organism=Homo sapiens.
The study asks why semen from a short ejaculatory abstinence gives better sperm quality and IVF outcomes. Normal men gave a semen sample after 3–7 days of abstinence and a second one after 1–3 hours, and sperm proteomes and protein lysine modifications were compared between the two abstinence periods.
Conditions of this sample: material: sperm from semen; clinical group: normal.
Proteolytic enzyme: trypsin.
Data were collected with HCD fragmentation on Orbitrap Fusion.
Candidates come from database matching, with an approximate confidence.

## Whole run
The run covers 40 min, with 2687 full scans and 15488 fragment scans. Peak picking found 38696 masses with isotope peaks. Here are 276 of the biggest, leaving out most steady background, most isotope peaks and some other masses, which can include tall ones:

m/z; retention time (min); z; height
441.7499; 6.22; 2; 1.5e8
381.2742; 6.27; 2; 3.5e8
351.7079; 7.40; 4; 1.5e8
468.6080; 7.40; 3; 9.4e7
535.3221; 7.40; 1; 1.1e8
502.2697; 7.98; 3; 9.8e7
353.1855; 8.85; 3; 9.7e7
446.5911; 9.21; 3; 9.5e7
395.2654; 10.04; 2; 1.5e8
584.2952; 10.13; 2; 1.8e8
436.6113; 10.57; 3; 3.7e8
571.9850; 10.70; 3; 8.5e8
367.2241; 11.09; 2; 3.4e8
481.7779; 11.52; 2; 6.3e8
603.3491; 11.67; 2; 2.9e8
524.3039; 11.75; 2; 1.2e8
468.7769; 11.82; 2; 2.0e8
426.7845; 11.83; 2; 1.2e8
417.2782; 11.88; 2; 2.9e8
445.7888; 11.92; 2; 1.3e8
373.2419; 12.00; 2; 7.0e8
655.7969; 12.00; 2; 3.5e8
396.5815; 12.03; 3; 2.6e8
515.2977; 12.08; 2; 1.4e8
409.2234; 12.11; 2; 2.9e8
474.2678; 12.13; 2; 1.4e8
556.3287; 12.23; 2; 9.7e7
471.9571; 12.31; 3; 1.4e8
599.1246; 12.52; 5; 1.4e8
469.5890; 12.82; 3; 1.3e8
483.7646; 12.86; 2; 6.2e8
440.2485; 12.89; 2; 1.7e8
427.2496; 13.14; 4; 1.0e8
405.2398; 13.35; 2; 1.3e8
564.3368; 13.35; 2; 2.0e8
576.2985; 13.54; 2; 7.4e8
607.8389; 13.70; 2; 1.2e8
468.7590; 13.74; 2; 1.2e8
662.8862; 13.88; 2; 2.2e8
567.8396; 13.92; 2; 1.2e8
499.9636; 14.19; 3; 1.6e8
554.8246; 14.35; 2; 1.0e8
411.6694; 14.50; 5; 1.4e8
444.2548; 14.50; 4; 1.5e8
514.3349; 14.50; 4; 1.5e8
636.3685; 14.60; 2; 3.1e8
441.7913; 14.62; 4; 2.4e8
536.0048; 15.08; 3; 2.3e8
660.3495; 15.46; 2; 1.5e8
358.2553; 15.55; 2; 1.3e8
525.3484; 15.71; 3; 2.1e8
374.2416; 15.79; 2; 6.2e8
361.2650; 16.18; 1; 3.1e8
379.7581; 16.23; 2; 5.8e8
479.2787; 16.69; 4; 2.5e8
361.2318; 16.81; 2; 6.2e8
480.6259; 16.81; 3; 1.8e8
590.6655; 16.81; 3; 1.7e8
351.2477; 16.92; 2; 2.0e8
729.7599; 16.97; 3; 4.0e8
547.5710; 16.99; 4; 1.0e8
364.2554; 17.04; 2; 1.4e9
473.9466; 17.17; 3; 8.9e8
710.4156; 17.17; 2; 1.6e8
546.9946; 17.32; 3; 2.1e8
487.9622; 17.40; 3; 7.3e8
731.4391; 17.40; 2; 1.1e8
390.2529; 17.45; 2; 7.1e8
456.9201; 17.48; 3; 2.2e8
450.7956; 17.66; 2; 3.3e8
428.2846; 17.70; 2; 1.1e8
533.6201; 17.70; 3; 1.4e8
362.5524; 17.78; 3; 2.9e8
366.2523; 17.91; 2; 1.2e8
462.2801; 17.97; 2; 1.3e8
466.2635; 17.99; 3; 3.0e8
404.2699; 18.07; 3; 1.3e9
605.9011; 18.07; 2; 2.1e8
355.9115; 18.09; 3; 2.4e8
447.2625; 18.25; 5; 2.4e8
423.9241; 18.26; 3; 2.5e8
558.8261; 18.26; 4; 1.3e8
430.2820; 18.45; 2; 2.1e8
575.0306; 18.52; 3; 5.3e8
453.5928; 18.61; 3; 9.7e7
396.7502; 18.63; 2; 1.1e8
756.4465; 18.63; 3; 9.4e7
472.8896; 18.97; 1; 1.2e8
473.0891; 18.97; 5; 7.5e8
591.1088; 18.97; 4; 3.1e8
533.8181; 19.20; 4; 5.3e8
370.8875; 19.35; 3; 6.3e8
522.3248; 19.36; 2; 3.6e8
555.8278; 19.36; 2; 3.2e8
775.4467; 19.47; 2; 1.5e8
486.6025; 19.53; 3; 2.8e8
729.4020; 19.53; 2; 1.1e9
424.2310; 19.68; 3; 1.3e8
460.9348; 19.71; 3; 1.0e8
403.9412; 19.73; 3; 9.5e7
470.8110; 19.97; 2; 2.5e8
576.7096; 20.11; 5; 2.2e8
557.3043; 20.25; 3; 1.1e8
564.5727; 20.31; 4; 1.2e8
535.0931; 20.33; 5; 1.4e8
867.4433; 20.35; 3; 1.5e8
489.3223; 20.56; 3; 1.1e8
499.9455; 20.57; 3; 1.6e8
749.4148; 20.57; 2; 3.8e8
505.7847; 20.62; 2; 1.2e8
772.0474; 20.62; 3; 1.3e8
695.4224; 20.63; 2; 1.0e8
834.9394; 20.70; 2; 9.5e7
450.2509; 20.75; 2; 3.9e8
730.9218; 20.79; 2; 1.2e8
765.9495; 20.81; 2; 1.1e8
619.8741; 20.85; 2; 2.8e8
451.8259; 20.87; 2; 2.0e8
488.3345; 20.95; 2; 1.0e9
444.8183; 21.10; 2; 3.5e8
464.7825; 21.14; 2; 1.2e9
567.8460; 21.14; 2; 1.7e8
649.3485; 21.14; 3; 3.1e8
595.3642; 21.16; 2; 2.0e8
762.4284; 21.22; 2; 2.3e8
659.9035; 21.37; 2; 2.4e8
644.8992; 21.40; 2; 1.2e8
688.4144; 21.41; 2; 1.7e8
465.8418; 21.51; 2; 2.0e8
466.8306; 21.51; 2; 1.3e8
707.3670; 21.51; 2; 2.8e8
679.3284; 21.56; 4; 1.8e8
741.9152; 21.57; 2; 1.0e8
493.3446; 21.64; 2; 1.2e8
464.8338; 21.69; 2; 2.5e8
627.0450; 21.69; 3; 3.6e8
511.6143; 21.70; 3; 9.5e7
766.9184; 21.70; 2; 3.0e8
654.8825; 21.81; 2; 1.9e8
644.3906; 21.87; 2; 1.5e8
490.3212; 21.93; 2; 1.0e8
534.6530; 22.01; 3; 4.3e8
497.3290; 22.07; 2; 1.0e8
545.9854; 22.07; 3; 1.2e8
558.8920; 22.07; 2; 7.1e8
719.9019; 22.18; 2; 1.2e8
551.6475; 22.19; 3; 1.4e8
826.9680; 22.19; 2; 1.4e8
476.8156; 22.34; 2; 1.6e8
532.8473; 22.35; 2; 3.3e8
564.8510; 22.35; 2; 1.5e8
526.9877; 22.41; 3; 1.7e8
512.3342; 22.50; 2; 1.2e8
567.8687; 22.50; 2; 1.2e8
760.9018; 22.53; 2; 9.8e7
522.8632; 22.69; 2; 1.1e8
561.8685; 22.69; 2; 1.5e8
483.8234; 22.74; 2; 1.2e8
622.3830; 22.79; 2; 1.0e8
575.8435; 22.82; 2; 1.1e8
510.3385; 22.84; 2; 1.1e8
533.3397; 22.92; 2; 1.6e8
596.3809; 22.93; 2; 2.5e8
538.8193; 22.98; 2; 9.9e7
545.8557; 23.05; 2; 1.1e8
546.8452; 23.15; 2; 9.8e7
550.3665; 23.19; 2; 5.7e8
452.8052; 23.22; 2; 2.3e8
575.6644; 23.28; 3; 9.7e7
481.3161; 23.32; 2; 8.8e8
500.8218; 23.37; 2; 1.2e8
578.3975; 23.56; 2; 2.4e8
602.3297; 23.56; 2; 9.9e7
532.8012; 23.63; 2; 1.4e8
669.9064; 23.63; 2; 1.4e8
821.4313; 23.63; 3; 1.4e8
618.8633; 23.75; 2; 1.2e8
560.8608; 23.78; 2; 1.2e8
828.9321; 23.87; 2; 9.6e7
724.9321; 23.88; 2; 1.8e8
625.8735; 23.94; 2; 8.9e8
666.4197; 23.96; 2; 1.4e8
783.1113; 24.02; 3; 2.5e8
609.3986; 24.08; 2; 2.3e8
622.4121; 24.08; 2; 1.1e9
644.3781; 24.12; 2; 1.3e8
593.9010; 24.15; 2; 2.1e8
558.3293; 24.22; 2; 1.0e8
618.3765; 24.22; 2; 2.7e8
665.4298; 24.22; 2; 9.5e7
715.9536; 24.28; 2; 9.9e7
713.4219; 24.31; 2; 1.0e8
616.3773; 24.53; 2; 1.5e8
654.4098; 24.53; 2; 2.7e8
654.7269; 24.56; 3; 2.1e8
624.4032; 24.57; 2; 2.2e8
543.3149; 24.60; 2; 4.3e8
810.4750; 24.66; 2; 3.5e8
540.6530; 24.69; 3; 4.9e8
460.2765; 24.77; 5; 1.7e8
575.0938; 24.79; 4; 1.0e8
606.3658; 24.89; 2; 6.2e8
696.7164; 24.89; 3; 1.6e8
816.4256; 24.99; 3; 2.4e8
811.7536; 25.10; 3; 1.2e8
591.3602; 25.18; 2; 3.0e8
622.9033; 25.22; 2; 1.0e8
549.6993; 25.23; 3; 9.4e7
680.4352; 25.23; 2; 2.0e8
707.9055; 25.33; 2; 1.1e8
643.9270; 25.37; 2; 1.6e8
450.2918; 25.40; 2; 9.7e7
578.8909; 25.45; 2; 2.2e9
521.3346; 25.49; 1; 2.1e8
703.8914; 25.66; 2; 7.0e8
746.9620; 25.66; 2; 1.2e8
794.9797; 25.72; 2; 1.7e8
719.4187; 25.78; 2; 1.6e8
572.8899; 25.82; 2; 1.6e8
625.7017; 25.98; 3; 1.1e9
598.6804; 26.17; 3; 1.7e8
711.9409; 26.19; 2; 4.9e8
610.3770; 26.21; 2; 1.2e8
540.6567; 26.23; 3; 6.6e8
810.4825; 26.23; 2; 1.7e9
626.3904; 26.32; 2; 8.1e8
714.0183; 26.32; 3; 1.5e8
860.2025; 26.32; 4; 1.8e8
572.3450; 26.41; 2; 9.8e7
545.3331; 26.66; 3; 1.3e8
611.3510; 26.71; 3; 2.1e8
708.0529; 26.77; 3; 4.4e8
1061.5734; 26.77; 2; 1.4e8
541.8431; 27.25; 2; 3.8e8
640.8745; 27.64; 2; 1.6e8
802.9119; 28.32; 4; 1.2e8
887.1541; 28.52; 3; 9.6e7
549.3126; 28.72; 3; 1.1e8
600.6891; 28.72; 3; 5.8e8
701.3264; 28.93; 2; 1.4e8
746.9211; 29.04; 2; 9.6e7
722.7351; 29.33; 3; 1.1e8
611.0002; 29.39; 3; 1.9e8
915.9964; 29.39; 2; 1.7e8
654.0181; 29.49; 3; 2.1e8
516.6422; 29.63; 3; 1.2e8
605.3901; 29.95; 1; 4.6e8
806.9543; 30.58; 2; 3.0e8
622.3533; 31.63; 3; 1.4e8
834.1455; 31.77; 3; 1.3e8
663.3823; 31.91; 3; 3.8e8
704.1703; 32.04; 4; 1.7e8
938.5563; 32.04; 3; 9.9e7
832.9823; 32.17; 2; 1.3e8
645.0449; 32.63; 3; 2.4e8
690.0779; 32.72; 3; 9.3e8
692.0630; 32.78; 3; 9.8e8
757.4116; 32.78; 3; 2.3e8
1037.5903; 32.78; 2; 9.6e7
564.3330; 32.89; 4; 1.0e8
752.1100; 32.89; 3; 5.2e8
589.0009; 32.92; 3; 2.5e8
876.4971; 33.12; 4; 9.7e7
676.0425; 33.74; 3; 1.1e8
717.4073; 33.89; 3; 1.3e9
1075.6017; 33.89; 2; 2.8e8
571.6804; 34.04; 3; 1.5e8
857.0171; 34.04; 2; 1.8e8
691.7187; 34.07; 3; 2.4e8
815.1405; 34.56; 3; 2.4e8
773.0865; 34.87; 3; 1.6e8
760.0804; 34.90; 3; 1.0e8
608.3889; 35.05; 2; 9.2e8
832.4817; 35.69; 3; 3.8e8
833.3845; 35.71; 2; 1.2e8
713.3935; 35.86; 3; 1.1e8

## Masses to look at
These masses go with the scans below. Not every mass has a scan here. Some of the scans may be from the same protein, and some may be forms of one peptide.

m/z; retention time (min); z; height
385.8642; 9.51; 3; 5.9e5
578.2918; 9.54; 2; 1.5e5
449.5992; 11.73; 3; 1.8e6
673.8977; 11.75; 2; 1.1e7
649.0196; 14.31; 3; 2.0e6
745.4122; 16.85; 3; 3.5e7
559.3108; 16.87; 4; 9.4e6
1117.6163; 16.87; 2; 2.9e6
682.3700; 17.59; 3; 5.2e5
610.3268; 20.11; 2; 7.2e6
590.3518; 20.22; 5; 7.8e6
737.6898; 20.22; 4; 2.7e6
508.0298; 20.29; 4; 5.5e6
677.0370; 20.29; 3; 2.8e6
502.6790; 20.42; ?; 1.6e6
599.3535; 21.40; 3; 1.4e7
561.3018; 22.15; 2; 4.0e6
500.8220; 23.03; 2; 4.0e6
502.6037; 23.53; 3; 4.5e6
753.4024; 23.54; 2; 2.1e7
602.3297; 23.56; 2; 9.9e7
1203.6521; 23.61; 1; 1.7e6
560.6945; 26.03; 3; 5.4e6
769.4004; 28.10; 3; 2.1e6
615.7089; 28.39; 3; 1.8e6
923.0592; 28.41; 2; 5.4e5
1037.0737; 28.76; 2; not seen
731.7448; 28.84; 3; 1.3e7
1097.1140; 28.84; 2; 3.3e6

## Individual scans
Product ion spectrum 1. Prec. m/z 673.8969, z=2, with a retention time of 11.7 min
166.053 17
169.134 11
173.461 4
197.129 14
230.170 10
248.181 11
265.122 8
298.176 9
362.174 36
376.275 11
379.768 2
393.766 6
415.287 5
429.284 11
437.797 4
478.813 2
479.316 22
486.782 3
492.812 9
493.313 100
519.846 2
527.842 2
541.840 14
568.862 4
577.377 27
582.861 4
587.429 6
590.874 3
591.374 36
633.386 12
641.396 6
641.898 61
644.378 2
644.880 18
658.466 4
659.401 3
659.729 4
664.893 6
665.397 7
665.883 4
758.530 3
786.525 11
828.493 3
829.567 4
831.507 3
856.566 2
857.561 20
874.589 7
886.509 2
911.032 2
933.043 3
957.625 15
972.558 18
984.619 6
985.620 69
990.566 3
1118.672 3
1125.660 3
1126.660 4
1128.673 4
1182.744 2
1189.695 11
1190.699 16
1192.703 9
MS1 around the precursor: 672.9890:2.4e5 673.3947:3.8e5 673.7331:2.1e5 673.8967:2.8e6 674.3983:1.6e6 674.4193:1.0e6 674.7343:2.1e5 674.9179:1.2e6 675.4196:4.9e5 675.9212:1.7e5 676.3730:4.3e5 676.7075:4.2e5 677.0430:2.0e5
What each peak is: y1 166.053 | internal PV-CO 169.134 | internal PV 197.129 | whole tag 230.170 | y2 265.122 | y3-CH4SO 298.176 | y3 362.174 | b4++ 429.284 | b5++ 493.313 | b6++ 541.840 | b7-NH3++ 582.861 | b1 587.429 | b7++ 591.374 | p-CH4SO++ 641.898 | b2 658.466 | p-H2O++ 664.893 | p-H2O++ 13C 665.397 | a3 758.530 | b3 786.525 | a4 829.567 | b4 857.561 | a5 957.625 | b5 985.620
Possible identities:
1. [TMT6plex]-K[TMT6plex]AQAQPVM[Oxidation] (99%)

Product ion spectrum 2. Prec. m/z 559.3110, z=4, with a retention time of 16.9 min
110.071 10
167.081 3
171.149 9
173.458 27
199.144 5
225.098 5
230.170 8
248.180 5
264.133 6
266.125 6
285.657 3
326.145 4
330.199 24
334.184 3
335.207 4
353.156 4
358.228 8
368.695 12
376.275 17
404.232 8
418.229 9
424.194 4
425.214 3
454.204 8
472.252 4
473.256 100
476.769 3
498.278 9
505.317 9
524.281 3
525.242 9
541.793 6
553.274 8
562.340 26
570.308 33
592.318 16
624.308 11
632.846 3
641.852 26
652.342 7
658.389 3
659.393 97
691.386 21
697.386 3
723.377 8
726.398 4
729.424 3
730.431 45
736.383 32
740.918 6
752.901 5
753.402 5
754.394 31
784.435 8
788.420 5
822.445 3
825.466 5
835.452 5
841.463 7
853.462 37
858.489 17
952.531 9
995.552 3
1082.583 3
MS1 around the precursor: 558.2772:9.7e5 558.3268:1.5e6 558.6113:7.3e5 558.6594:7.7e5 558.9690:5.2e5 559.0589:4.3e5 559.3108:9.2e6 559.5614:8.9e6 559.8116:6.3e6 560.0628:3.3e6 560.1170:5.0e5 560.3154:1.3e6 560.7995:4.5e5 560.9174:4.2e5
What each peak is: immonium H 110.071 | internal VV-CO 171.149 | internal VV 199.144 | internal SH 225.098 | whole tag 230.170 | internal HQ 266.125 | internal TSH 326.145 | y4++ 330.199 | internal SHQ 353.156 | b1 358.228 | y1 376.275 | internal SHQA 424.194 | internal VTSH 425.214 | internal TSHQ 454.204 | b2 473.256 | y7++ 498.278 | y2 505.317 | y8++ 541.793 | y3 562.340 | b3 570.308 | y9++ 592.318 | y10-H2O++ 632.846 | y10++ 641.852 | y4 659.393 | y11++ 691.386 | a5 726.398 | y5 730.431 | b5-H2O 736.383 | y12++ 740.918 | b12++ 752.901 | b12++ 13C 753.402 | b5 754.394 | y13++ 784.435 | b13++ 788.420 | a6 825.466 | b6-H2O 835.452 | y6-NH3 841.463 | b6 853.462 | y6 858.489 | b7 952.531 | y7 995.552 | y8 1082.583
Possible identities:
1. [TMT6plex]-QDPPSVVVTSHQAPGEK[TMT6plex] (99%)

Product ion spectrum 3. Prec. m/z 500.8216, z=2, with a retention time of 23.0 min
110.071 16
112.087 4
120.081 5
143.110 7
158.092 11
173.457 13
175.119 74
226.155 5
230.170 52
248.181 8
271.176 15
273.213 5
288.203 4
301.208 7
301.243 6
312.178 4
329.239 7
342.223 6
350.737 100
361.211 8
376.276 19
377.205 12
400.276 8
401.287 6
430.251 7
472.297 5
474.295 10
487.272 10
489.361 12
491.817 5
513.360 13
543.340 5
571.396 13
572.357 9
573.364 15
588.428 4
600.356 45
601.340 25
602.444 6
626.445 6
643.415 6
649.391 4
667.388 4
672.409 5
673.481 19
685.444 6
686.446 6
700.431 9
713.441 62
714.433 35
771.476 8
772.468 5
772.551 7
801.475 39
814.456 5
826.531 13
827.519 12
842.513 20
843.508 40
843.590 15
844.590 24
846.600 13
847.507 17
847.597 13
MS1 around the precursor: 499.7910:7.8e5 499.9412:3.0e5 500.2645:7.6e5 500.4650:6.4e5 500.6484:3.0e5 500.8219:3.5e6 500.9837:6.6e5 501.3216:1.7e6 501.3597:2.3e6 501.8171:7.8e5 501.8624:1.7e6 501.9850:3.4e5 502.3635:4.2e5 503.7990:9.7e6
What each peak is: immonium R-NH3 112.087 | y1-NH3 158.092 | y1 175.119 | whole tag 230.170 | y2-NH3 271.176 | a1 273.213 | y2 288.203 | b1 301.208 | y3 401.287 | b2 430.251 | b3 487.272 | p-H2O++ 491.817 | y5 571.396 | b4 600.356 | a5 685.444 | y6 700.431 | b5 713.441 | b6 826.531
Possible identities:
1. [TMT6plex]-AEGLLLR (95%)

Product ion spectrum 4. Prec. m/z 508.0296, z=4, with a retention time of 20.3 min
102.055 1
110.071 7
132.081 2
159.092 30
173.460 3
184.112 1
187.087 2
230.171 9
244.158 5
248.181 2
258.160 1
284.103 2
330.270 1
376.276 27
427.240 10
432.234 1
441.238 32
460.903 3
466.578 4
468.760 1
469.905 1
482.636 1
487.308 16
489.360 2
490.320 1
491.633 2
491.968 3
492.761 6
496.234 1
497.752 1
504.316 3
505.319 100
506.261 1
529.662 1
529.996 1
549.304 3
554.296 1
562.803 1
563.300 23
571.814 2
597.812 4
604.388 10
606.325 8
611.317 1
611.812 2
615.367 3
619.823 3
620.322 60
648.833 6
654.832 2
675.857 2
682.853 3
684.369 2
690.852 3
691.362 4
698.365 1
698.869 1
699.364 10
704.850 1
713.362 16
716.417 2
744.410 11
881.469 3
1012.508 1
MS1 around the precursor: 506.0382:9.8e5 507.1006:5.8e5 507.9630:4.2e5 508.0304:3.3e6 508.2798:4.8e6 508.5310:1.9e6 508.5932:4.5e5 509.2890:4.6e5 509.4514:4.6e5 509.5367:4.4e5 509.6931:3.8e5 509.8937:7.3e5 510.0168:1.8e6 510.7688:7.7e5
What each peak is: immonium E 102.055 | immonium H 110.071 | immonium W 159.092 | whole tag 230.171 | b2++ 244.158 | a1 330.270 | y1 376.276 | b5-H2O++ 432.234 | b5++ 441.238 | b2 487.308 | internal HMIN 496.234 | b6-H2O++ 497.752 | y2 505.319 | b7-H2O++ 554.296 | b7++ 563.300 | y3 604.388 | b8-H2O++ 611.317 | b8-NH3++ 611.812 | b3 615.367 | b8++ 620.322 | y9-H2O++ 698.869 | y9-NH3++ 699.364 | b9-NH3++ 704.850 | b9++ 713.362 | a4 716.417 | b4 744.410 | b5 881.469 | b6 1012.508
Possible identities:
1. K[TMT6plex]EQEHMINWVEK[TMT6plex] (95%)

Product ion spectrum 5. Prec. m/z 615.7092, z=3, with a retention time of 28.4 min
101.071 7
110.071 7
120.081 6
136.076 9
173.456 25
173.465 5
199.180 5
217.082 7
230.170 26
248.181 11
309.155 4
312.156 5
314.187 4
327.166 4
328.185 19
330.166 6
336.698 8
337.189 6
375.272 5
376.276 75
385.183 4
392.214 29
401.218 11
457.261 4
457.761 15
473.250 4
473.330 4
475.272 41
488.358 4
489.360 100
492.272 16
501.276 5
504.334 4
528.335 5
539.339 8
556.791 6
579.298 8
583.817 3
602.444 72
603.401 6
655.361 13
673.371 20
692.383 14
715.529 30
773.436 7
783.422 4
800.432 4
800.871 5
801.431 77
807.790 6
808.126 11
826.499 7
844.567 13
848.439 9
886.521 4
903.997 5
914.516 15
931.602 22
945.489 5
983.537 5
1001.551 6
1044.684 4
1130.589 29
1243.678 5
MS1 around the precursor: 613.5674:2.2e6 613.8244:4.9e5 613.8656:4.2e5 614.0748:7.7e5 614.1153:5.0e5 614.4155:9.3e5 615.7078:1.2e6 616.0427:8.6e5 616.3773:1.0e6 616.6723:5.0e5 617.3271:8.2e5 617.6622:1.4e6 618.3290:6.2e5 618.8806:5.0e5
What each peak is: immonium Q 101.071 | internal SE 217.082 | whole tag 230.170 | internal PTQ-H2O 309.155 | internal ISE-H2O 312.156 | internal PTQ 327.166 | internal ISE 330.166 | y1 376.276 | b3-H2O 457.261 | b3 475.272 | y2 489.360 | y3 602.444 | b5-H2O 655.361 | b5 673.371 | y4 715.529 | a6 773.436 | b6-H2O 783.422 | b6 801.431 | y5 844.567 | a7 886.521 | b7 914.516 | y6 931.602 | b8-H2O 983.537 | b8 1001.551 | y7 1044.684 | b9 1130.589 | b10 1243.678
Possible identities:
1. [TMT6plex]-GSTPTQISEIIIK[TMT6plex] (99%)

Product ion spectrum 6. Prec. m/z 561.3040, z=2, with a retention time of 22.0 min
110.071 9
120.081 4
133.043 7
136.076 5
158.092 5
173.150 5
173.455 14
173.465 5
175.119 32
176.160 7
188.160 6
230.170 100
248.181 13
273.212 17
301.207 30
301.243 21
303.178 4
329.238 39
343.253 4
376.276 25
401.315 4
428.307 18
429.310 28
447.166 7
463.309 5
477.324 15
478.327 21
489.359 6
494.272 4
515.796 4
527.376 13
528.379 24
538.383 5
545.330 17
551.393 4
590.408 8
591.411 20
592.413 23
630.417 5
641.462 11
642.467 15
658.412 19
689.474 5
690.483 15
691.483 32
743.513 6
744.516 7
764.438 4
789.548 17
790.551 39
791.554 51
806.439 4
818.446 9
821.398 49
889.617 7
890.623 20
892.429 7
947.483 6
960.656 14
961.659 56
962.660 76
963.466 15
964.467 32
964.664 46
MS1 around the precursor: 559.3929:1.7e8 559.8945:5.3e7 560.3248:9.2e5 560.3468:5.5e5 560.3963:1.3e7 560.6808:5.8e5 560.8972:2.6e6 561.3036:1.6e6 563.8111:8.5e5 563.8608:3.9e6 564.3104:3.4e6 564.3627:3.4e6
What each peak is: immonium F 120.081 | immonium C(cam) 133.043 | y1-NH3 158.092 | y1 175.119 | whole tag 230.170 | a1 273.212 | b1 301.207 | y3-NH3 447.166 | b3 545.330 | a4 630.417 | b4 658.412 | b5 818.446 | y6 821.398 | b6 947.483
Possible identities:
1. [TMT6plex]-APFLC[Carbamidomethyl]ER (99%)

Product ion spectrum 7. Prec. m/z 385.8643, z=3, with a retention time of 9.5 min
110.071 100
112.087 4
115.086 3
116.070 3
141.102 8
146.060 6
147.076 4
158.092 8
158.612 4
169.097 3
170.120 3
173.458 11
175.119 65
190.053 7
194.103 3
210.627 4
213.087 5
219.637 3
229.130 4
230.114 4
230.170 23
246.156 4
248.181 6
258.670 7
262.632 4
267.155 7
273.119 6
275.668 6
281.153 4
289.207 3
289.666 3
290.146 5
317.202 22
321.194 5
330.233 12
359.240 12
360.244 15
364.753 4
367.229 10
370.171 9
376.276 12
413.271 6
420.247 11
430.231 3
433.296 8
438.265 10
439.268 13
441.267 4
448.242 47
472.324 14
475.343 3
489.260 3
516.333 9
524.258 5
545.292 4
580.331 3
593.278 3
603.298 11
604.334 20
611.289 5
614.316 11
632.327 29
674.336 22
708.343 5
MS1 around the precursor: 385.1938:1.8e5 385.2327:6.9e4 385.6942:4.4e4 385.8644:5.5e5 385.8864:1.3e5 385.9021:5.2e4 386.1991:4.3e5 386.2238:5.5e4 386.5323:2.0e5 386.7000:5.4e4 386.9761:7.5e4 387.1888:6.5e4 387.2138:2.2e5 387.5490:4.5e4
What each peak is: immonium H 110.071 | immonium R-NH3 112.087 | y1-NH3 158.092 | y1 175.119 | y3++ 194.103 | internal PD 213.087 | whole tag 230.170 | y4++ 262.632 | y2-NH3 273.119 | a1 289.207 | y2 290.146 | b1 317.202 | y3-NH3 370.171 | a2 420.247 | b2-H2O 430.231 | b2 448.242 | y4 524.258 | b3 545.292 | y5-H2O 593.278 | a4 604.334 | y5 611.289 | b4-H2O 614.316 | b4 632.327 | y6 708.343
Possible identities:
1. [TMT6plex]-SMPSHPDR (99%)

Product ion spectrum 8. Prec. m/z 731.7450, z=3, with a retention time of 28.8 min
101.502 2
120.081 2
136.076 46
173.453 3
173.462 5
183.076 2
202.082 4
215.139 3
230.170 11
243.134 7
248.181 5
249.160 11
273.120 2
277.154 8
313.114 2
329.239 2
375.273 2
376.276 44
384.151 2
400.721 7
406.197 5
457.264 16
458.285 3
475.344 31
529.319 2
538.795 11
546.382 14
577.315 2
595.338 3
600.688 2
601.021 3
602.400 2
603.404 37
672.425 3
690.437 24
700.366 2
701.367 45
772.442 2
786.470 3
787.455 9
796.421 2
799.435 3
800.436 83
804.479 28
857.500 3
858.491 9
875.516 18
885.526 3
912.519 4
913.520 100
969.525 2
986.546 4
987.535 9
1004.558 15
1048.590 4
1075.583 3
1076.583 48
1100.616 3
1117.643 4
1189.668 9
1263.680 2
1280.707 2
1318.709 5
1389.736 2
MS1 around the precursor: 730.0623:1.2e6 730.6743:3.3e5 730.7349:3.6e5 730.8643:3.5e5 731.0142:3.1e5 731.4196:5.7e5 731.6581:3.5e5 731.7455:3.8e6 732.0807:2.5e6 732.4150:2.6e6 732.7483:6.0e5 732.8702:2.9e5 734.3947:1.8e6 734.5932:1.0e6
What each peak is: immonium Y 136.076 | internal NS 202.082 | internal IE-CO 215.139 | whole tag 230.170 | internal IE 243.134 | internal IY-CO 249.160 | internal ANS 273.120 | internal IY 277.154 | b1 329.239 | y1 376.276 | internal YIE 406.197 | b2 458.285 | y2 475.344 | b3 529.319 | y3 546.382 | y4 603.404 | y5-H2O 672.425 | y5 690.437 | b5 701.367 | a6 772.442 | y6-H2O 786.470 | y6-NH3 787.455 | b6 800.436 | y6 804.479 | y7-H2O 857.500 | y7-NH3 858.491 | y7 875.516 | a7 885.526 | b7 913.520 | y8-H2O 986.546 | y8-NH3 987.535 | y8 1004.558 | a8 1048.590 | b8 1076.583 | y9-NH3 1100.616 | y9 1117.643 | b9 1189.668 | y10-NH3 1263.680 | y10 1280.707 | b10 1318.709 | b11 1389.736
Possible identities:
1. [TMT6plex]-VEAGDVIYIEANSGAVK[TMT6plex] (99%)

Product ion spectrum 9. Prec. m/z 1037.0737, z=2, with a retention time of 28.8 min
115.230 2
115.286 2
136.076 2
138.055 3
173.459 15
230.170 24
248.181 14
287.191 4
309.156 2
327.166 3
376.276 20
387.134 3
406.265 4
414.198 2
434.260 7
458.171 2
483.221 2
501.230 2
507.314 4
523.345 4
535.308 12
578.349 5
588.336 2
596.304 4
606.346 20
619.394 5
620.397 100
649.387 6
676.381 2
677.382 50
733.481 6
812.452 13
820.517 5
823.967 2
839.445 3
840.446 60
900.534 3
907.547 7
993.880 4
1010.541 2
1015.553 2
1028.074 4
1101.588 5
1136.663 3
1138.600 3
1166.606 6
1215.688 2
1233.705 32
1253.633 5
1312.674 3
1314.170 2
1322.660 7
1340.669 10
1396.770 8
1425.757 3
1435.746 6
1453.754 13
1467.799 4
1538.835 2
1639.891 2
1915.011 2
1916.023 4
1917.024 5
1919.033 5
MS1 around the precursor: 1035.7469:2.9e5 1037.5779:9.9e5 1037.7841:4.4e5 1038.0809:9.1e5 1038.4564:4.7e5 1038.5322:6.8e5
What each peak is: immonium Y 136.076 | whole tag 230.170 | b1 287.191 | internal PTQ-H2O 309.156 | internal PTQ 327.166 | y1 376.276 | a2 406.265 | internal PTQS 414.198 | b2 434.260 | internal PTQSS 501.230 | a3 507.314 | y2 523.345 | b3 535.308 | a4 578.349 | b4-H2O 588.336 | b4 606.346 | y3 620.397 | a5 649.387 | b5 677.382 | y4 733.481 | a6 812.452 | y5 820.517 | b6 840.446 | y6 907.547 | p-H2O++ 1028.074 | y8 1136.663 | b9 1166.606 | y9-H2O 1215.688 | y9 1233.705 | b10 1253.633 | a11 1312.674 | b11-H2O 1322.660 | b11 1340.669 | y10 1396.770 | a12 1425.757 | b12-H2O 1435.746 | b12 1453.754 | y11 1467.799 | y12 1538.835 | y13 1639.891
Possible identities:
1. [TMT6plex]-GFTAAYPTQSSIPFK[TMT6plex] (99%)

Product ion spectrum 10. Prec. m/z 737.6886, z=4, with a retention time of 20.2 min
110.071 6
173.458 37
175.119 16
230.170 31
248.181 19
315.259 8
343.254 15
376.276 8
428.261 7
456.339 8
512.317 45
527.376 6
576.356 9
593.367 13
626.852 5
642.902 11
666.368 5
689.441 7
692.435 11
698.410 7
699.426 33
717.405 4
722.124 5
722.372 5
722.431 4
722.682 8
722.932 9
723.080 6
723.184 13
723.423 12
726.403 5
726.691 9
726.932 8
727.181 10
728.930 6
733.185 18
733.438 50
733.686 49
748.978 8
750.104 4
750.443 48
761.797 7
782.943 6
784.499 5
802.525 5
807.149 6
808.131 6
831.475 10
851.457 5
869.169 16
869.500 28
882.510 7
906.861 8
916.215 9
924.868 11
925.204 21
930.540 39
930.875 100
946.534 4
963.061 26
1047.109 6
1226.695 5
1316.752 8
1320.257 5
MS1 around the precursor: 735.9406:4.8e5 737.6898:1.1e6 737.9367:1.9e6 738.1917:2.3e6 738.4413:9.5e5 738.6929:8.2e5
What each peak is: immonium H 110.071 | y1 175.119 | whole tag 230.170 | a1 315.259 | b1 343.254 | y4 428.261 | b2 456.339 | y7++ 512.317 | b3 527.376 | b7++ 593.367 | y9++ 626.852 | b8++ 642.902 | y6 666.368 | b9++ 692.435 | b5 699.426 | y11++ 726.403 | p-H2O++++ 733.185 | p-NH3++++ 733.438 | p-NH3++++ 13C 733.686 | b10++ 748.978 | y16+++ 750.443 | y12++ 782.943 | b11++ 784.499 | b16+++ 807.149 | y19+++ 831.475 | y20+++ 869.169 | y20+++ 13C 869.500 | b20+++ 925.204 | y15++ 946.534 | b14++ 963.061
Possible identities:
1. [TMT6plex]-IIAGDK[TMT6plex]EVVIAQNDK[TMT6plex]HTGPVR (99%)

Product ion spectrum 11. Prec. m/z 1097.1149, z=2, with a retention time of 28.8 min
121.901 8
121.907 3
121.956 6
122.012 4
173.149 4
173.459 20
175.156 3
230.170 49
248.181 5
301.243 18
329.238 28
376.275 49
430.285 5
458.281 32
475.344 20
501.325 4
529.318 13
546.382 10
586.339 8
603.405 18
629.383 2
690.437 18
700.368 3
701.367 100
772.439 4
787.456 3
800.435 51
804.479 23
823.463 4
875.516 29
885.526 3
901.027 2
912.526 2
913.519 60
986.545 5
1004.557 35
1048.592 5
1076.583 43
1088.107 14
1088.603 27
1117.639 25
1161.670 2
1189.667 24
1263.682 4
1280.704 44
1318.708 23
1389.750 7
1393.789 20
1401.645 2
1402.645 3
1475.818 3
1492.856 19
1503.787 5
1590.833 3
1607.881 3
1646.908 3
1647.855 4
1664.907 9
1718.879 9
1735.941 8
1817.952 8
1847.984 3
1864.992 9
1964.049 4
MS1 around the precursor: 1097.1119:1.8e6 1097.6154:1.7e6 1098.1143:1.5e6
Same neutral mass as scan 8, in a different charge state and at about the same time. Shared peaks include that scan's y3, y4, y5, y6, y7, y8, y9 and y10.
What each peak is: whole tag 230.170 | a1 301.243 | b1 329.238 | y1 376.275 | a2 430.285 | b2 458.281 | y2 475.344 | a3 501.325 | b3 529.318 | y3 546.382 | b4 586.339 | y4 603.405 | y5 690.437 | b5 701.367 | a6 772.439 | y6-NH3 787.456 | b6 800.435 | y6 804.479 | y7 875.516 | a7 885.526 | b7 913.519 | y8-H2O 986.545 | y8 1004.557 | a8 1048.592 | b8 1076.583 | p-H2O++ 1088.107 | p-NH3++ 1088.603 | y9 1117.639 | a9 1161.670 | b9 1189.667 | y10-NH3 1263.682 | y10 1280.704 | b10 1318.708 | b11 1389.750 | y11 1393.789 | y12-NH3 1475.818 | y12 1492.856 | b12 1503.787 | b13 1590.833 | y13 1607.881 | y14-H2O 1646.908 | b14 1647.855 | y14 1664.907 | b15 1718.879 | y15 1735.941 | b16 1817.952 | y16 1864.992
Possible identities:
1. [TMT6plex]-VEAGDVIYIEANSGAVK[TMT6plex] (99%)

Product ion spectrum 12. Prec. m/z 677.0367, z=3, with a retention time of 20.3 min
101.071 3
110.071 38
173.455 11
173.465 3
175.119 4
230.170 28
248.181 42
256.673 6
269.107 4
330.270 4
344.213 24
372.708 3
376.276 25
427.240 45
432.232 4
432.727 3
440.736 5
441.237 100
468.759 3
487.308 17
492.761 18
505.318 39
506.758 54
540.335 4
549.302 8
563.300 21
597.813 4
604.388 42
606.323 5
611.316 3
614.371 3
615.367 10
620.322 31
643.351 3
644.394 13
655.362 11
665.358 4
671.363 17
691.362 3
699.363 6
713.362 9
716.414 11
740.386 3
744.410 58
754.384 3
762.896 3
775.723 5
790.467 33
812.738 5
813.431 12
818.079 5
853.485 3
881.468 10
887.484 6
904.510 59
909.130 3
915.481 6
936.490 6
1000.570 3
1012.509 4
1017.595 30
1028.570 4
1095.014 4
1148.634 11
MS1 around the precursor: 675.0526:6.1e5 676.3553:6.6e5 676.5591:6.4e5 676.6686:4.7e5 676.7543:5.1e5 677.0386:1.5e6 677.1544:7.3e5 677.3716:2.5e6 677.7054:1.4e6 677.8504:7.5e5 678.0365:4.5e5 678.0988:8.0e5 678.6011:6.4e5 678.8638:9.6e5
Same neutral mass as scan 4, at another charge and at about the same time. Recurring here: scan 4's b5++, b6, b7++, b8++, b9++, y1, y2 and y3.
What each peak is: immonium Q 101.071 | immonium H 110.071 | whole tag 230.170 | internal HM 269.107 | a1 330.270 | b4++ 372.708 | y1 376.276 | b5-H2O++ 432.232 | b5-NH3++ 432.727 | b5++ 441.237 | b2 487.308 | y2 505.318 | b6++ 506.758 | b7++ 563.300 | y3 604.388 | b8-H2O++ 611.316 | b3 615.367 | b8++ 620.322 | y8++ 643.351 | p-NH3+++ 671.363 | y9-NH3++ 699.363 | b9++ 713.362 | a4 716.414 | b4 744.410 | b10-NH3++ 754.384 | b10++ 762.896 | y4 790.467 | b5 881.468 | y5-NH3 887.484 | y5 904.510 | y6-NH3 1000.570 | b6 1012.509 | y6 1017.595 | y7 1148.634
Possible identities:
1. K[TMT6plex]EQEHMINWVEK[TMT6plex] (60%)
2. [TMT6plex]-KEQEHMINWVEK[TMT6plex] (40%)

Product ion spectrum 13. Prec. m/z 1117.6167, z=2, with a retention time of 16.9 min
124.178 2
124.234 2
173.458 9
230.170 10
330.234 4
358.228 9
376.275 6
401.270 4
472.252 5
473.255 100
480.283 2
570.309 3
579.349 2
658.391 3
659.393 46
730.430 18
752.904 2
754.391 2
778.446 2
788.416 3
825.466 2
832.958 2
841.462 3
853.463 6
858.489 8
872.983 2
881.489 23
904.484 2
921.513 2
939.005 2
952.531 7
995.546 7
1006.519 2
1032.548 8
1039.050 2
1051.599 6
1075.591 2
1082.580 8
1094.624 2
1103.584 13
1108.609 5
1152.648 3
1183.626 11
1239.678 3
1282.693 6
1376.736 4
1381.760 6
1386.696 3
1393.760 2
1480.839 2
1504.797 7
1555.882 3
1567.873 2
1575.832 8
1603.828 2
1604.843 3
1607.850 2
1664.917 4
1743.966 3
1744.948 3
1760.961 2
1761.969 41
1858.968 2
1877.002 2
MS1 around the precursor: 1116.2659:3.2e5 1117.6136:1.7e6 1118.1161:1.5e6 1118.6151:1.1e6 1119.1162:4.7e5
The same neutral mass as scan 2, at another charge and at about the same time. The peaks in common include scan 2's b12++, b13++, y1, y4, y5, y6, y7 and y8.
What each peak is: whole tag 230.170 | a1 330.234 | b1 358.228 | y1 376.275 | b2 473.255 | internal PPSVV 480.283 | b3 570.309 | internal PPSVVV 579.349 | y4 659.393 | y5 730.430 | b12++ 752.904 | b5 754.391 | b13++ 788.416 | a6 825.466 | y14++ 832.958 | y6-NH3 841.462 | b6 853.463 | y6 858.489 | y15-NH3++ 872.983 | y15++ 881.489 | y16++ 939.005 | b7 952.531 | y7 995.546 | b8 1051.599 | y8 1082.580 | p-H2O++ 1108.609 | b9 1152.648 | y9 1183.626 | b10 1239.678 | y10 1282.693 | b11 1376.736 | y11 1381.760 | y12 1480.839 | b12 1504.797 | y13 1567.873 | b13 1575.832 | y14 1664.917 | y15-H2O 1743.966 | y15-NH3 1744.948 | y15 1761.969 | y16 1877.002
Possible identities:
1. [TMT6plex]-QDPPSVVVTSHQAPGEK[TMT6plex] (99%)

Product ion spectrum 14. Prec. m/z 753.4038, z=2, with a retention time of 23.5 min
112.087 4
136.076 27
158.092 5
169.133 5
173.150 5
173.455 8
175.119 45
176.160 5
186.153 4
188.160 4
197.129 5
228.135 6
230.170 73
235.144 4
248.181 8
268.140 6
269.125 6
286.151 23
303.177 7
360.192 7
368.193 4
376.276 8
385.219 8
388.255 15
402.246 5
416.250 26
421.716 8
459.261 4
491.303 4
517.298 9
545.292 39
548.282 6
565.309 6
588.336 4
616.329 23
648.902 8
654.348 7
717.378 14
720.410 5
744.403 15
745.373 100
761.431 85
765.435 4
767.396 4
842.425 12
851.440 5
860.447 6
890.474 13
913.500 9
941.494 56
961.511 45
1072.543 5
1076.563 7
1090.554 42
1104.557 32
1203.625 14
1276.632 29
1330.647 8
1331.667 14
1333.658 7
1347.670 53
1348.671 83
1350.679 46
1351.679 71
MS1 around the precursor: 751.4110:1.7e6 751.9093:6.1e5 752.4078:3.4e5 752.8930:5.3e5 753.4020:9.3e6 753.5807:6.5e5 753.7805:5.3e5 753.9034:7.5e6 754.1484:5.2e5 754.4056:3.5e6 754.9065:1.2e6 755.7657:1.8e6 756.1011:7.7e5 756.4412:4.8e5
What each peak is: immonium R-NH3 112.087 | immonium Y 136.076 | y1-NH3 158.092 | internal PV-CO 169.133 | y1 175.119 | internal PV 197.129 | internal VQ 228.135 | whole tag 230.170 | y2-NH3 286.151 | y2 303.177 | internal PVY 360.192 | y3-NH3 385.219 | a1 388.255 | y3 402.246 | b1 416.250 | internal PVYV 459.261 | a2 517.298 | b2 545.292 | y4-NH3 548.282 | y4 565.309 | a3 588.336 | b3 616.329 | a4 717.378 | p-H2O++ 744.403 | b4 745.373 | y6 761.431 | b5 842.425 | y7 890.474 | a6 913.500 | b6 941.494 | y8 961.511 | y9-H2O 1072.543 | a7 1076.563 | y9 1090.554 | b7 1104.557 | b8 1203.625
Possible identities:
1. [TMT6plex]-WEAEPVYVQR (99%)

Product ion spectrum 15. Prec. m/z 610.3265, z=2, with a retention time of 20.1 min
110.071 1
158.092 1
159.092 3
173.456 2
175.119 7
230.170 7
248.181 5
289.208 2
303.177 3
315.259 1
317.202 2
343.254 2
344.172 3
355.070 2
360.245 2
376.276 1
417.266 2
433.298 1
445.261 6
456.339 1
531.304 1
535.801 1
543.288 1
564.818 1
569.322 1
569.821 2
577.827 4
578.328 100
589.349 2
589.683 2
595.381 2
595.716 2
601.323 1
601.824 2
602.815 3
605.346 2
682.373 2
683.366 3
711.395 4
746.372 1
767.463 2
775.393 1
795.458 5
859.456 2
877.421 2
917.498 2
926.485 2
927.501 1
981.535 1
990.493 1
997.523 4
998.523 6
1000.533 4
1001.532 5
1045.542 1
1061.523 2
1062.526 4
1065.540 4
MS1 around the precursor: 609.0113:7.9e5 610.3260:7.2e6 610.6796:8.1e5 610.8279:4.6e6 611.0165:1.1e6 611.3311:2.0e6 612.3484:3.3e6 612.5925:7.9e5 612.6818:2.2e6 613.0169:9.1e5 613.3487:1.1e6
What each peak is: y1-NH3 158.092 | immonium W 159.092 | y1 175.119 | whole tag 230.170 | a1 289.208 | b1 317.202 | y2-NH3 344.172 | a2 417.266 | b2 445.261 | y4 531.304 | p-CH4SO++ 578.328 | p-H2O++ 601.323 | p-H2O++ 13C 601.824 | b5-CH4SO 682.373 | y6-CH4SO 711.395 | b5 746.372 | y6 775.393 | b6-CH4SO 795.458 | b6 859.456 | b7-CH4SO 981.535 | b7 1045.542
Possible identities:
1. [TMT6plex]-SQPM[Oxidation]GLWR (90%)

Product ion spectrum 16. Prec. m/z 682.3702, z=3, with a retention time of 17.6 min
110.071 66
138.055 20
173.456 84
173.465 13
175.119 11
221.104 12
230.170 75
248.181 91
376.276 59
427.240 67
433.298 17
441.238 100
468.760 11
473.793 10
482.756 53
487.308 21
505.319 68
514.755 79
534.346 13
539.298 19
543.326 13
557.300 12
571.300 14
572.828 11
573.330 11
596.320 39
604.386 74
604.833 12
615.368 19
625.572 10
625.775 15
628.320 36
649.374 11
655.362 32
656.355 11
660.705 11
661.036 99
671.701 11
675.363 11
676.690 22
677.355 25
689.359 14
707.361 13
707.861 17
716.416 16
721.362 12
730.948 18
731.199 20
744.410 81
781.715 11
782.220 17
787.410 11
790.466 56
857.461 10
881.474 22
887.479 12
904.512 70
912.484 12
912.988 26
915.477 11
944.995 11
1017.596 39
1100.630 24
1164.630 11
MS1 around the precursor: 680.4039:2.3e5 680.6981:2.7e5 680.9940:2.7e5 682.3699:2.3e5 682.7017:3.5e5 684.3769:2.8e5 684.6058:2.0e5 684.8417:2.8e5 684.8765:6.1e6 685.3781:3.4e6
Compared with scan 4, this peptide measures about 16.00 Da heavier. The peaks in common include scan 4's b2, b3, b4, b5, b5++, y1, y2 and y3. Moved by the same mass, divided by the ion's charge: scan 4's b7++ to 571.300, b8++ to 628.320, b9++ to 721.362.
What each peak is: immonium H 110.071 | whole tag 230.170 | y1 376.276 | b5++ 441.238 | b2 487.308 | y2 505.319 | b6++ 514.755 | b7++ 571.300 | y3 604.386 | b3 615.368 | b8++ 628.320 | p-CH4SO+++ 661.036 | p-NH3+++ 676.690 | y9-NH3++ 707.361 | y9-NH3++ 13C 707.861 | a4 716.416 | b9++ 721.362 | b4 744.410 | y4 790.466 | b5 881.474 | y5-NH3 887.479 | y5 904.512 | y6 1017.596 | y7-CH4SO 1100.630 | y7 1164.630
Possible identities:
1. K[TMT6plex]EQEHM[Oxidation]INWVEK[TMT6plex] (55%)
2. [TMT6plex]-KEQEHM[Oxidation]INWVEK[TMT6plex] (45%)

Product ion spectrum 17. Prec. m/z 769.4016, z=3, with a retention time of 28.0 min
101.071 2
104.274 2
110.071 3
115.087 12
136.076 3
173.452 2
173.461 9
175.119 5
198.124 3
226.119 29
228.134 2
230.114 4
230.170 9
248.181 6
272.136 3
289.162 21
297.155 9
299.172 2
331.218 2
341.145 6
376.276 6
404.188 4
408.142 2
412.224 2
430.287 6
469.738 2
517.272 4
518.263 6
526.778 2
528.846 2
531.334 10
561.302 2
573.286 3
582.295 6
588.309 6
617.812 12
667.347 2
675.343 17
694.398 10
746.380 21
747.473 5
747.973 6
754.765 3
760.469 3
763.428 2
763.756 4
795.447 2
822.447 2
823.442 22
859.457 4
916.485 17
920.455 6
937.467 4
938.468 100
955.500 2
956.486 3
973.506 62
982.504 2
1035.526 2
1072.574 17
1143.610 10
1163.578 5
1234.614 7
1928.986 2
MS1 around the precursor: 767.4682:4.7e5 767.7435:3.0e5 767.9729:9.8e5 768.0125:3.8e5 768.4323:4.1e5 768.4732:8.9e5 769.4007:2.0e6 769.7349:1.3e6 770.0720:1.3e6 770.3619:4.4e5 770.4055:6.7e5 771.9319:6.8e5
What each peak is: immonium Q 101.071 | immonium Y 136.076 | y1 175.119 | internal PQ-CO 198.124 | internal PQ 226.119 | internal AVG 228.134 | internal ASA 230.114 | whole tag 230.170 | y2-NH3 272.136 | y2 289.162 | internal PQA 297.155 | internal QAV 299.172 | b1 331.218 | internal DPQ 341.145 | y3 404.188 | internal YED 408.142 | b2 430.287 | y4 517.272 | b3 531.334 | y5 588.309 | y6 675.343 | b4 694.398 | y7 746.380 | a5 795.447 | b5 823.442 | y8 859.457 | y9 916.485 | b6-H2O 920.455 | b6 938.468 | y10-H2O 955.500 | y10-NH3 956.486 | y10 973.506 | b7 1035.526 | y11 1072.574 | y12 1143.610 | b8 1163.578 | b9 1234.614
Possible identities:
1. [TMT6plex]-TVTYEDPQAVGGLASALDNR (99%)

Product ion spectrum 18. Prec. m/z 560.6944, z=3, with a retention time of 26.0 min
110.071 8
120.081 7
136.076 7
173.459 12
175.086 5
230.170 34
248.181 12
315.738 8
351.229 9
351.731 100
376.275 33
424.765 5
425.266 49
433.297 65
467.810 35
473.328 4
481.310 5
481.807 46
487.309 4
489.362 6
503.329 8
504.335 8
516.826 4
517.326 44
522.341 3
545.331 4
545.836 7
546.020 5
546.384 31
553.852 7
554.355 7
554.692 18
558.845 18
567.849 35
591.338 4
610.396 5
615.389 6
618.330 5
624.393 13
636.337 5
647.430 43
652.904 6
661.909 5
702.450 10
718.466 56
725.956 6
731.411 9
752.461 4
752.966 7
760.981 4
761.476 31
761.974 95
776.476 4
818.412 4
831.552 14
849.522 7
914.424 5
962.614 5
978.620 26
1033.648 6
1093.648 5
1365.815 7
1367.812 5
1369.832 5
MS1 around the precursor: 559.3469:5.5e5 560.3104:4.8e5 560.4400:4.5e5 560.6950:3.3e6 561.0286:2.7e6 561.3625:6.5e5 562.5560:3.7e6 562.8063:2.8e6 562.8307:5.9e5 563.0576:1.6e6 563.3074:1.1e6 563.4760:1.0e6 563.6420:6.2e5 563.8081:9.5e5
What each peak is: whole tag 230.170 | b2++ 351.731 | y1 376.275 | y2 433.297 | p-H2O+++ 554.692 | b5-H2O++ 615.389 | b5++ 624.393 | b6++ 652.904 | b2 702.450 | y5 978.620 | y6 1093.648
Possible identities:
1. [TMT6plex]-K[TMT6plex]DK[TMT6plex]MGGK[TMT6plex] (90%)

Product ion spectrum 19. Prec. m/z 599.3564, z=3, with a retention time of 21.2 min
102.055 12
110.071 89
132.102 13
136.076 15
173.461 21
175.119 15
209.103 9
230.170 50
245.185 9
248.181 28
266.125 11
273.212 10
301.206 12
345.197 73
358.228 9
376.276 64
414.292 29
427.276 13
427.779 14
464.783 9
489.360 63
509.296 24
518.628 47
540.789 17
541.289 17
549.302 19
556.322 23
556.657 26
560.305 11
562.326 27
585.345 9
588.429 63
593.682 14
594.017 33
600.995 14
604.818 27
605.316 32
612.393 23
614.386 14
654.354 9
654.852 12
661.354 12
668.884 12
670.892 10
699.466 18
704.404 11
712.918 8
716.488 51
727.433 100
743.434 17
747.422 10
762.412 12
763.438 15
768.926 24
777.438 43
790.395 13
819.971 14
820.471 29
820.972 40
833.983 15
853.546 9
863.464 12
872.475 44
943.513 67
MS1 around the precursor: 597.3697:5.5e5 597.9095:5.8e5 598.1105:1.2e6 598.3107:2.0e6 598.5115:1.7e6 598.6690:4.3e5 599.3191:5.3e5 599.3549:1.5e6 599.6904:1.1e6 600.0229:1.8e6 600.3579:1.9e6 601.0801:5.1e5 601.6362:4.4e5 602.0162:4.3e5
What each peak is: immonium E 102.055 | immonium H 110.071 | internal AH 209.103 | whole tag 230.170 | y2++ 245.185 | internal HQ 266.125 | a1 273.212 | b1 301.206 | y1 376.276 | b2 414.292 | y5++ 427.276 | y5++ 13C 427.779 | y2 489.360 | b8++ 540.789 | b8++ 13C 541.289 | y3 588.429 | p-NH3+++ 593.682 | b9++ 604.818 | b9++ 13C 605.316 | b4 612.393 | b10++ 654.354 | b10++ 13C 654.852 | y4-NH3 699.466 | y4 716.488 | b5 743.434 | y5 853.546 | b6 872.475 | b7 943.513
Possible identities:
1. [TMT6plex]-ALPTMEAHQVIK[TMT6plex] (99%)

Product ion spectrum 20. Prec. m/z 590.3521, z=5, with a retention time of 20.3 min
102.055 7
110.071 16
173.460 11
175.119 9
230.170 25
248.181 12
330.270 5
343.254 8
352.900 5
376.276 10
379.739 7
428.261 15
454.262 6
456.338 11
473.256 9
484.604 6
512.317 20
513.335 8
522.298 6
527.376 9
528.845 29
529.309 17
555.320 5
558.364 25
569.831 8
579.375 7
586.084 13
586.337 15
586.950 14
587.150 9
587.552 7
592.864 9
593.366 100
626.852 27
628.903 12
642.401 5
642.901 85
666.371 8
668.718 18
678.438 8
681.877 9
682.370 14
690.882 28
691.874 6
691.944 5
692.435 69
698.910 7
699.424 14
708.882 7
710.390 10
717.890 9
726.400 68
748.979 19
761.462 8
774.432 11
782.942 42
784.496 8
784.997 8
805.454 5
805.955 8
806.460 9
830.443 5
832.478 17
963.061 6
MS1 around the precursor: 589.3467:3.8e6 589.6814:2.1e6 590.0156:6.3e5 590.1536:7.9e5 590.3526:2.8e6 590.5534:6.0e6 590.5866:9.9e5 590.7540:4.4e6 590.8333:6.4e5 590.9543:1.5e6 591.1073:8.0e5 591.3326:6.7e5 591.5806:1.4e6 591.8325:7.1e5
Same neutral mass as scan 10, at another charge and at about the same time. Recurring here: that scan's b14++, y1, y4, y6, y7++, y9++, y11++ and y12++.
What each peak is: immonium E 102.055 | immonium H 110.071 | y1 175.119 | whole tag 230.170 | b1 343.254 | y4 428.261 | b2 456.338 | y11+++ 484.604 | y7++ 512.317 | y12+++ 522.298 | b3 527.376 | b6++ 528.845 | y5 529.309 | y13+++ 555.320 | y8++ 569.831 | p-NH3^5 586.950 | p-NH3^5 13C 587.150 | b7++ 593.366 | y9++ 626.852 | b8++ 642.901 | y6 666.371 | y10-H2O++ 681.877 | y10-NH3++ 682.370 | y10++ 690.882 | b9++ 692.435 | b5 699.424 | y11-NH3++ 717.890 | y11++ 726.400 | b10++ 748.979 | b15+++ 761.462 | y12-NH3++ 774.432 | y12++ 782.942 | b11++ 784.496 | b11++ 13C 784.997 | y13++ 832.478 | b14++ 963.061
Possible identities:
1. [TMT6plex]-IIAGDK[TMT6plex]EVVIAQNDK[TMT6plex]HTGPVR (99%)

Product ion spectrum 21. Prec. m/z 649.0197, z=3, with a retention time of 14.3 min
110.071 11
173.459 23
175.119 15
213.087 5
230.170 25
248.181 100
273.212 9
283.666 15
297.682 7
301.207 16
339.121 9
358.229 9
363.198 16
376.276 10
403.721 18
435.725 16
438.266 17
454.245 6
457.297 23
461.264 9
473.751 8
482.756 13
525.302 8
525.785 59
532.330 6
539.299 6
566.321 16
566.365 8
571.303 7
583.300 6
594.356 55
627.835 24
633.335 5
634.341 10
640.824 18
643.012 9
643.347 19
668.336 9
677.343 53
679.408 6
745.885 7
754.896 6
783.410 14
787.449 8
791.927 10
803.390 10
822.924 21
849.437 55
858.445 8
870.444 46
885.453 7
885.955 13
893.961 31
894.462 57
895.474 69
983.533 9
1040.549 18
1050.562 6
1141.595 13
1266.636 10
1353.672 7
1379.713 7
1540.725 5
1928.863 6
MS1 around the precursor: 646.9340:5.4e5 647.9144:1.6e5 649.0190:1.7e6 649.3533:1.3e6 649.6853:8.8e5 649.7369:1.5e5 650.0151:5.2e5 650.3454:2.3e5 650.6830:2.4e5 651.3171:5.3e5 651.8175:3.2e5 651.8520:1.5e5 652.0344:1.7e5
What each peak is: nothing assigned
Possible identities: no peptide assigned

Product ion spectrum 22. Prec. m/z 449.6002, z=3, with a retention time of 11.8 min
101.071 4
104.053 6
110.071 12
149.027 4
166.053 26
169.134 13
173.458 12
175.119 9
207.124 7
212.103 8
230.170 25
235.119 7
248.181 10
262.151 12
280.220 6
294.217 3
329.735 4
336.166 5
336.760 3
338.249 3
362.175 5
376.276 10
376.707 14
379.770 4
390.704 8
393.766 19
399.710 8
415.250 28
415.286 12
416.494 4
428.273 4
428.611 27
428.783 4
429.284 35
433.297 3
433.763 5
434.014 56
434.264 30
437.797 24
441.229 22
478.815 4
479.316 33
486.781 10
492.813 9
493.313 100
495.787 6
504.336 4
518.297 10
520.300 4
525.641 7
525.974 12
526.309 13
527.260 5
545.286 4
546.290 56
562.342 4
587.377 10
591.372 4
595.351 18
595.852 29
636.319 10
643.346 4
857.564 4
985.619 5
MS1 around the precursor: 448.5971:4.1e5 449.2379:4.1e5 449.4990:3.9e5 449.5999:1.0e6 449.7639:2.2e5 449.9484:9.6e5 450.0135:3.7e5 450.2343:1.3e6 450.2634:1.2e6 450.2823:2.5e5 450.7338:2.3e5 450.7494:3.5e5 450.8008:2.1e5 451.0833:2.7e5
The same neutral mass as scan 1, in a different charge state and at about the same time. The peaks in common include that scan's b4, b4++, b5, b5++, b7++, y1 and y3.
What each peak is: immonium Q 101.071 | immonium M 104.053 | y1 166.053 | whole tag 230.170 | b1++ 294.217 | b2++ 329.735 | y3 362.175 | b3++ 393.766 | b4++ 429.284 | b5++ 493.313 | b7++ 591.372 | b4 857.564 | b5 985.619
Possible identities:
1. [TMT6plex]-K[TMT6plex]AQAQPVM[Oxidation] (99%)

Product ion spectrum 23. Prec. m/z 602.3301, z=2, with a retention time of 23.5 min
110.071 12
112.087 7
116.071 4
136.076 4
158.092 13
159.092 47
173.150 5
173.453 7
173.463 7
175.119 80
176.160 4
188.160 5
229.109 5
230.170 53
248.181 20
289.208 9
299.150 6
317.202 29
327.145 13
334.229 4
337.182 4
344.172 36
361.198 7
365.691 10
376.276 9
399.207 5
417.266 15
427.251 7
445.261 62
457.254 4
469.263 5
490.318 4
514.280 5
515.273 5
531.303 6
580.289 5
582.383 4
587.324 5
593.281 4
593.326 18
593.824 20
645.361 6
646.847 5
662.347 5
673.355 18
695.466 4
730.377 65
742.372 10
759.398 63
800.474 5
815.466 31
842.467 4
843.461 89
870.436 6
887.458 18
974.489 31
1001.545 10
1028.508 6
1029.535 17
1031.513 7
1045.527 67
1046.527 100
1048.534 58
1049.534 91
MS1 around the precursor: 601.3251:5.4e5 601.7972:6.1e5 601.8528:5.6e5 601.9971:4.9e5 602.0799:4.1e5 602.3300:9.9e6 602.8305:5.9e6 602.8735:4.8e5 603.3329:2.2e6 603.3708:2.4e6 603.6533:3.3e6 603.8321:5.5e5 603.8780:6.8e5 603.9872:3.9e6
Relative to scan 15, the neutral mass is about 15.99 Da lighter. Shared peaks include scan 15's b1, b2, y1 and y4. Moved by the same mass: that scan's b5 to 730.377, b6 to 843.461, b7 to 1029.535, y6 to 759.398.
What each peak is: immonium R-NH3 112.087 | y1-NH3 158.092 | immonium W 159.092 | y1 175.119 | whole tag 230.170 | a1 289.208 | b1 317.202 | y2-NH3 344.172 | y2 361.198 | internal PMGL 399.207 | a2 417.266 | b2-H2O 427.251 | b2 445.261 | y3-NH3 457.254 | y4-NH3 514.280 | y4 531.303 | p-H2O++ 593.326 | p-H2O++ 13C 593.824 | a4 645.361 | y5 662.347 | b4 673.355 | b5 730.377 | y6-NH3 742.372 | y6 759.398 | a6 815.466 | b6 843.461 | y7-NH3 870.436 | y7 887.458 | a7 1001.545 | b7 1029.535
Possible identities:
1. [TMT6plex]-SQPMGLWR (99%)

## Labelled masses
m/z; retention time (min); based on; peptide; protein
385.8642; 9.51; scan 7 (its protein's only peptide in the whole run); [TMT6plex]-SMPSHPDR; TNFSF13 (or a close relative) (rests on one peptide)
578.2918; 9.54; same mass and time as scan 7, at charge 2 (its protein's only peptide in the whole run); [TMT6plex]-SMPSHPDR; TNFSF13 (or a close relative) (rests on one peptide)
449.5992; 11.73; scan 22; [TMT6plex]-K[TMT6plex]AQAQPVM[Oxidation]; ATP5PB
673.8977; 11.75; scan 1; [TMT6plex]-K[TMT6plex]AQAQPVM[Oxidation]; ATP5PB
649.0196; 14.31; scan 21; unknown; -
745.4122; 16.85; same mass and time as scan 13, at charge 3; [TMT6plex]-QDPPSVVVTSHQAPGEK[TMT6plex]; AZGP1
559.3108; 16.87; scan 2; [TMT6plex]-QDPPSVVVTSHQAPGEK[TMT6plex]; AZGP1
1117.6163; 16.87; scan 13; [TMT6plex]-QDPPSVVVTSHQAPGEK[TMT6plex]; AZGP1
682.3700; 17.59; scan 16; K[TMT6plex]EQEHM[Oxidation]INWVEK[TMT6plex] (site uncertain); ATP5PB
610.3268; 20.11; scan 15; [TMT6plex]-SQPM[Oxidation]GLWR; AZGP1
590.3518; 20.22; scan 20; [TMT6plex]-IIAGDK[TMT6plex]EVVIAQNDK[TMT6plex]HTGPVR; SEC31A
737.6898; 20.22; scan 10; [TMT6plex]-IIAGDK[TMT6plex]EVVIAQNDK[TMT6plex]HTGPVR; SEC31A
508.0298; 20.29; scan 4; K[TMT6plex]EQEHMINWVEK[TMT6plex]; ATP5PB
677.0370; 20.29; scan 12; K[TMT6plex]EQEHMINWVEK[TMT6plex] (site uncertain); ATP5PB
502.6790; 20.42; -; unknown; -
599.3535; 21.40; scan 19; [TMT6plex]-ALPTMEAHQVIK[TMT6plex]; MYCBP2
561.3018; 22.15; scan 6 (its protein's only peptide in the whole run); [TMT6plex]-APFLC[Carbamidomethyl]ER; TXNDC9 (rests on one peptide)
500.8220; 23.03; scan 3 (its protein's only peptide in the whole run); [TMT6plex]-AEGLLLR; IFT172 (rests on one peptide)
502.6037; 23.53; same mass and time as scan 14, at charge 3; [TMT6plex]-WEAEPVYVQR; AZGP1
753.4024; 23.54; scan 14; [TMT6plex]-WEAEPVYVQR; AZGP1
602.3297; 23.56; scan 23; [TMT6plex]-SQPMGLWR; AZGP1
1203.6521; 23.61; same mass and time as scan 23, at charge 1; [TMT6plex]-SQPMGLWR; AZGP1
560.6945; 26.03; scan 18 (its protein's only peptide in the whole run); [TMT6plex]-K[TMT6plex]DK[TMT6plex]MGGK[TMT6plex]; DNAAF19 (rests on one peptide)
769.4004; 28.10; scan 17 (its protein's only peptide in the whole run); [TMT6plex]-TVTYEDPQAVGGLASALDNR; TOM1L2 (rests on one peptide)
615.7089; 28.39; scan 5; [TMT6plex]-GSTPTQISEIIIK[TMT6plex]; MYCBP2
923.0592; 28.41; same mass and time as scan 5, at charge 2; [TMT6plex]-GSTPTQISEIIIK[TMT6plex]; MYCBP2
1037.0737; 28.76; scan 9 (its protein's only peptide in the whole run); [TMT6plex]-GFTAAYPTQSSIPFK[TMT6plex]; STPG1 (rests on one peptide)
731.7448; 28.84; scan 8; [TMT6plex]-VEAGDVIYIEANSGAVK[TMT6plex]; RUVBL1
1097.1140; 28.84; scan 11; [TMT6plex]-VEAGDVIYIEANSGAVK[TMT6plex]; RUVBL1

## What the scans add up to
- Scans 1, 4, 12, 16 and 22: 2 peptides of ATP synthase peripheral stalk subunit b, mitochondrial (ATP5PB, P24539). These scans cover residues 210-221 and 249-256 of its 256 residues.
- Scans 2, 13, 14, 15 and 23: 3 peptides of Zinc-alpha-2-glycoprotein (AZGP1, P25311). These scans cover residues 68-75, 168-177 and 204-220 of its 298 residues.
- Scans 5 and 19: 2 peptides of E3 ubiquitin-protein ligase MYCBP2 (MYCBP2, O75592). These scans cover residues 3334-3345 and 4165-4177 of its 4678 residues.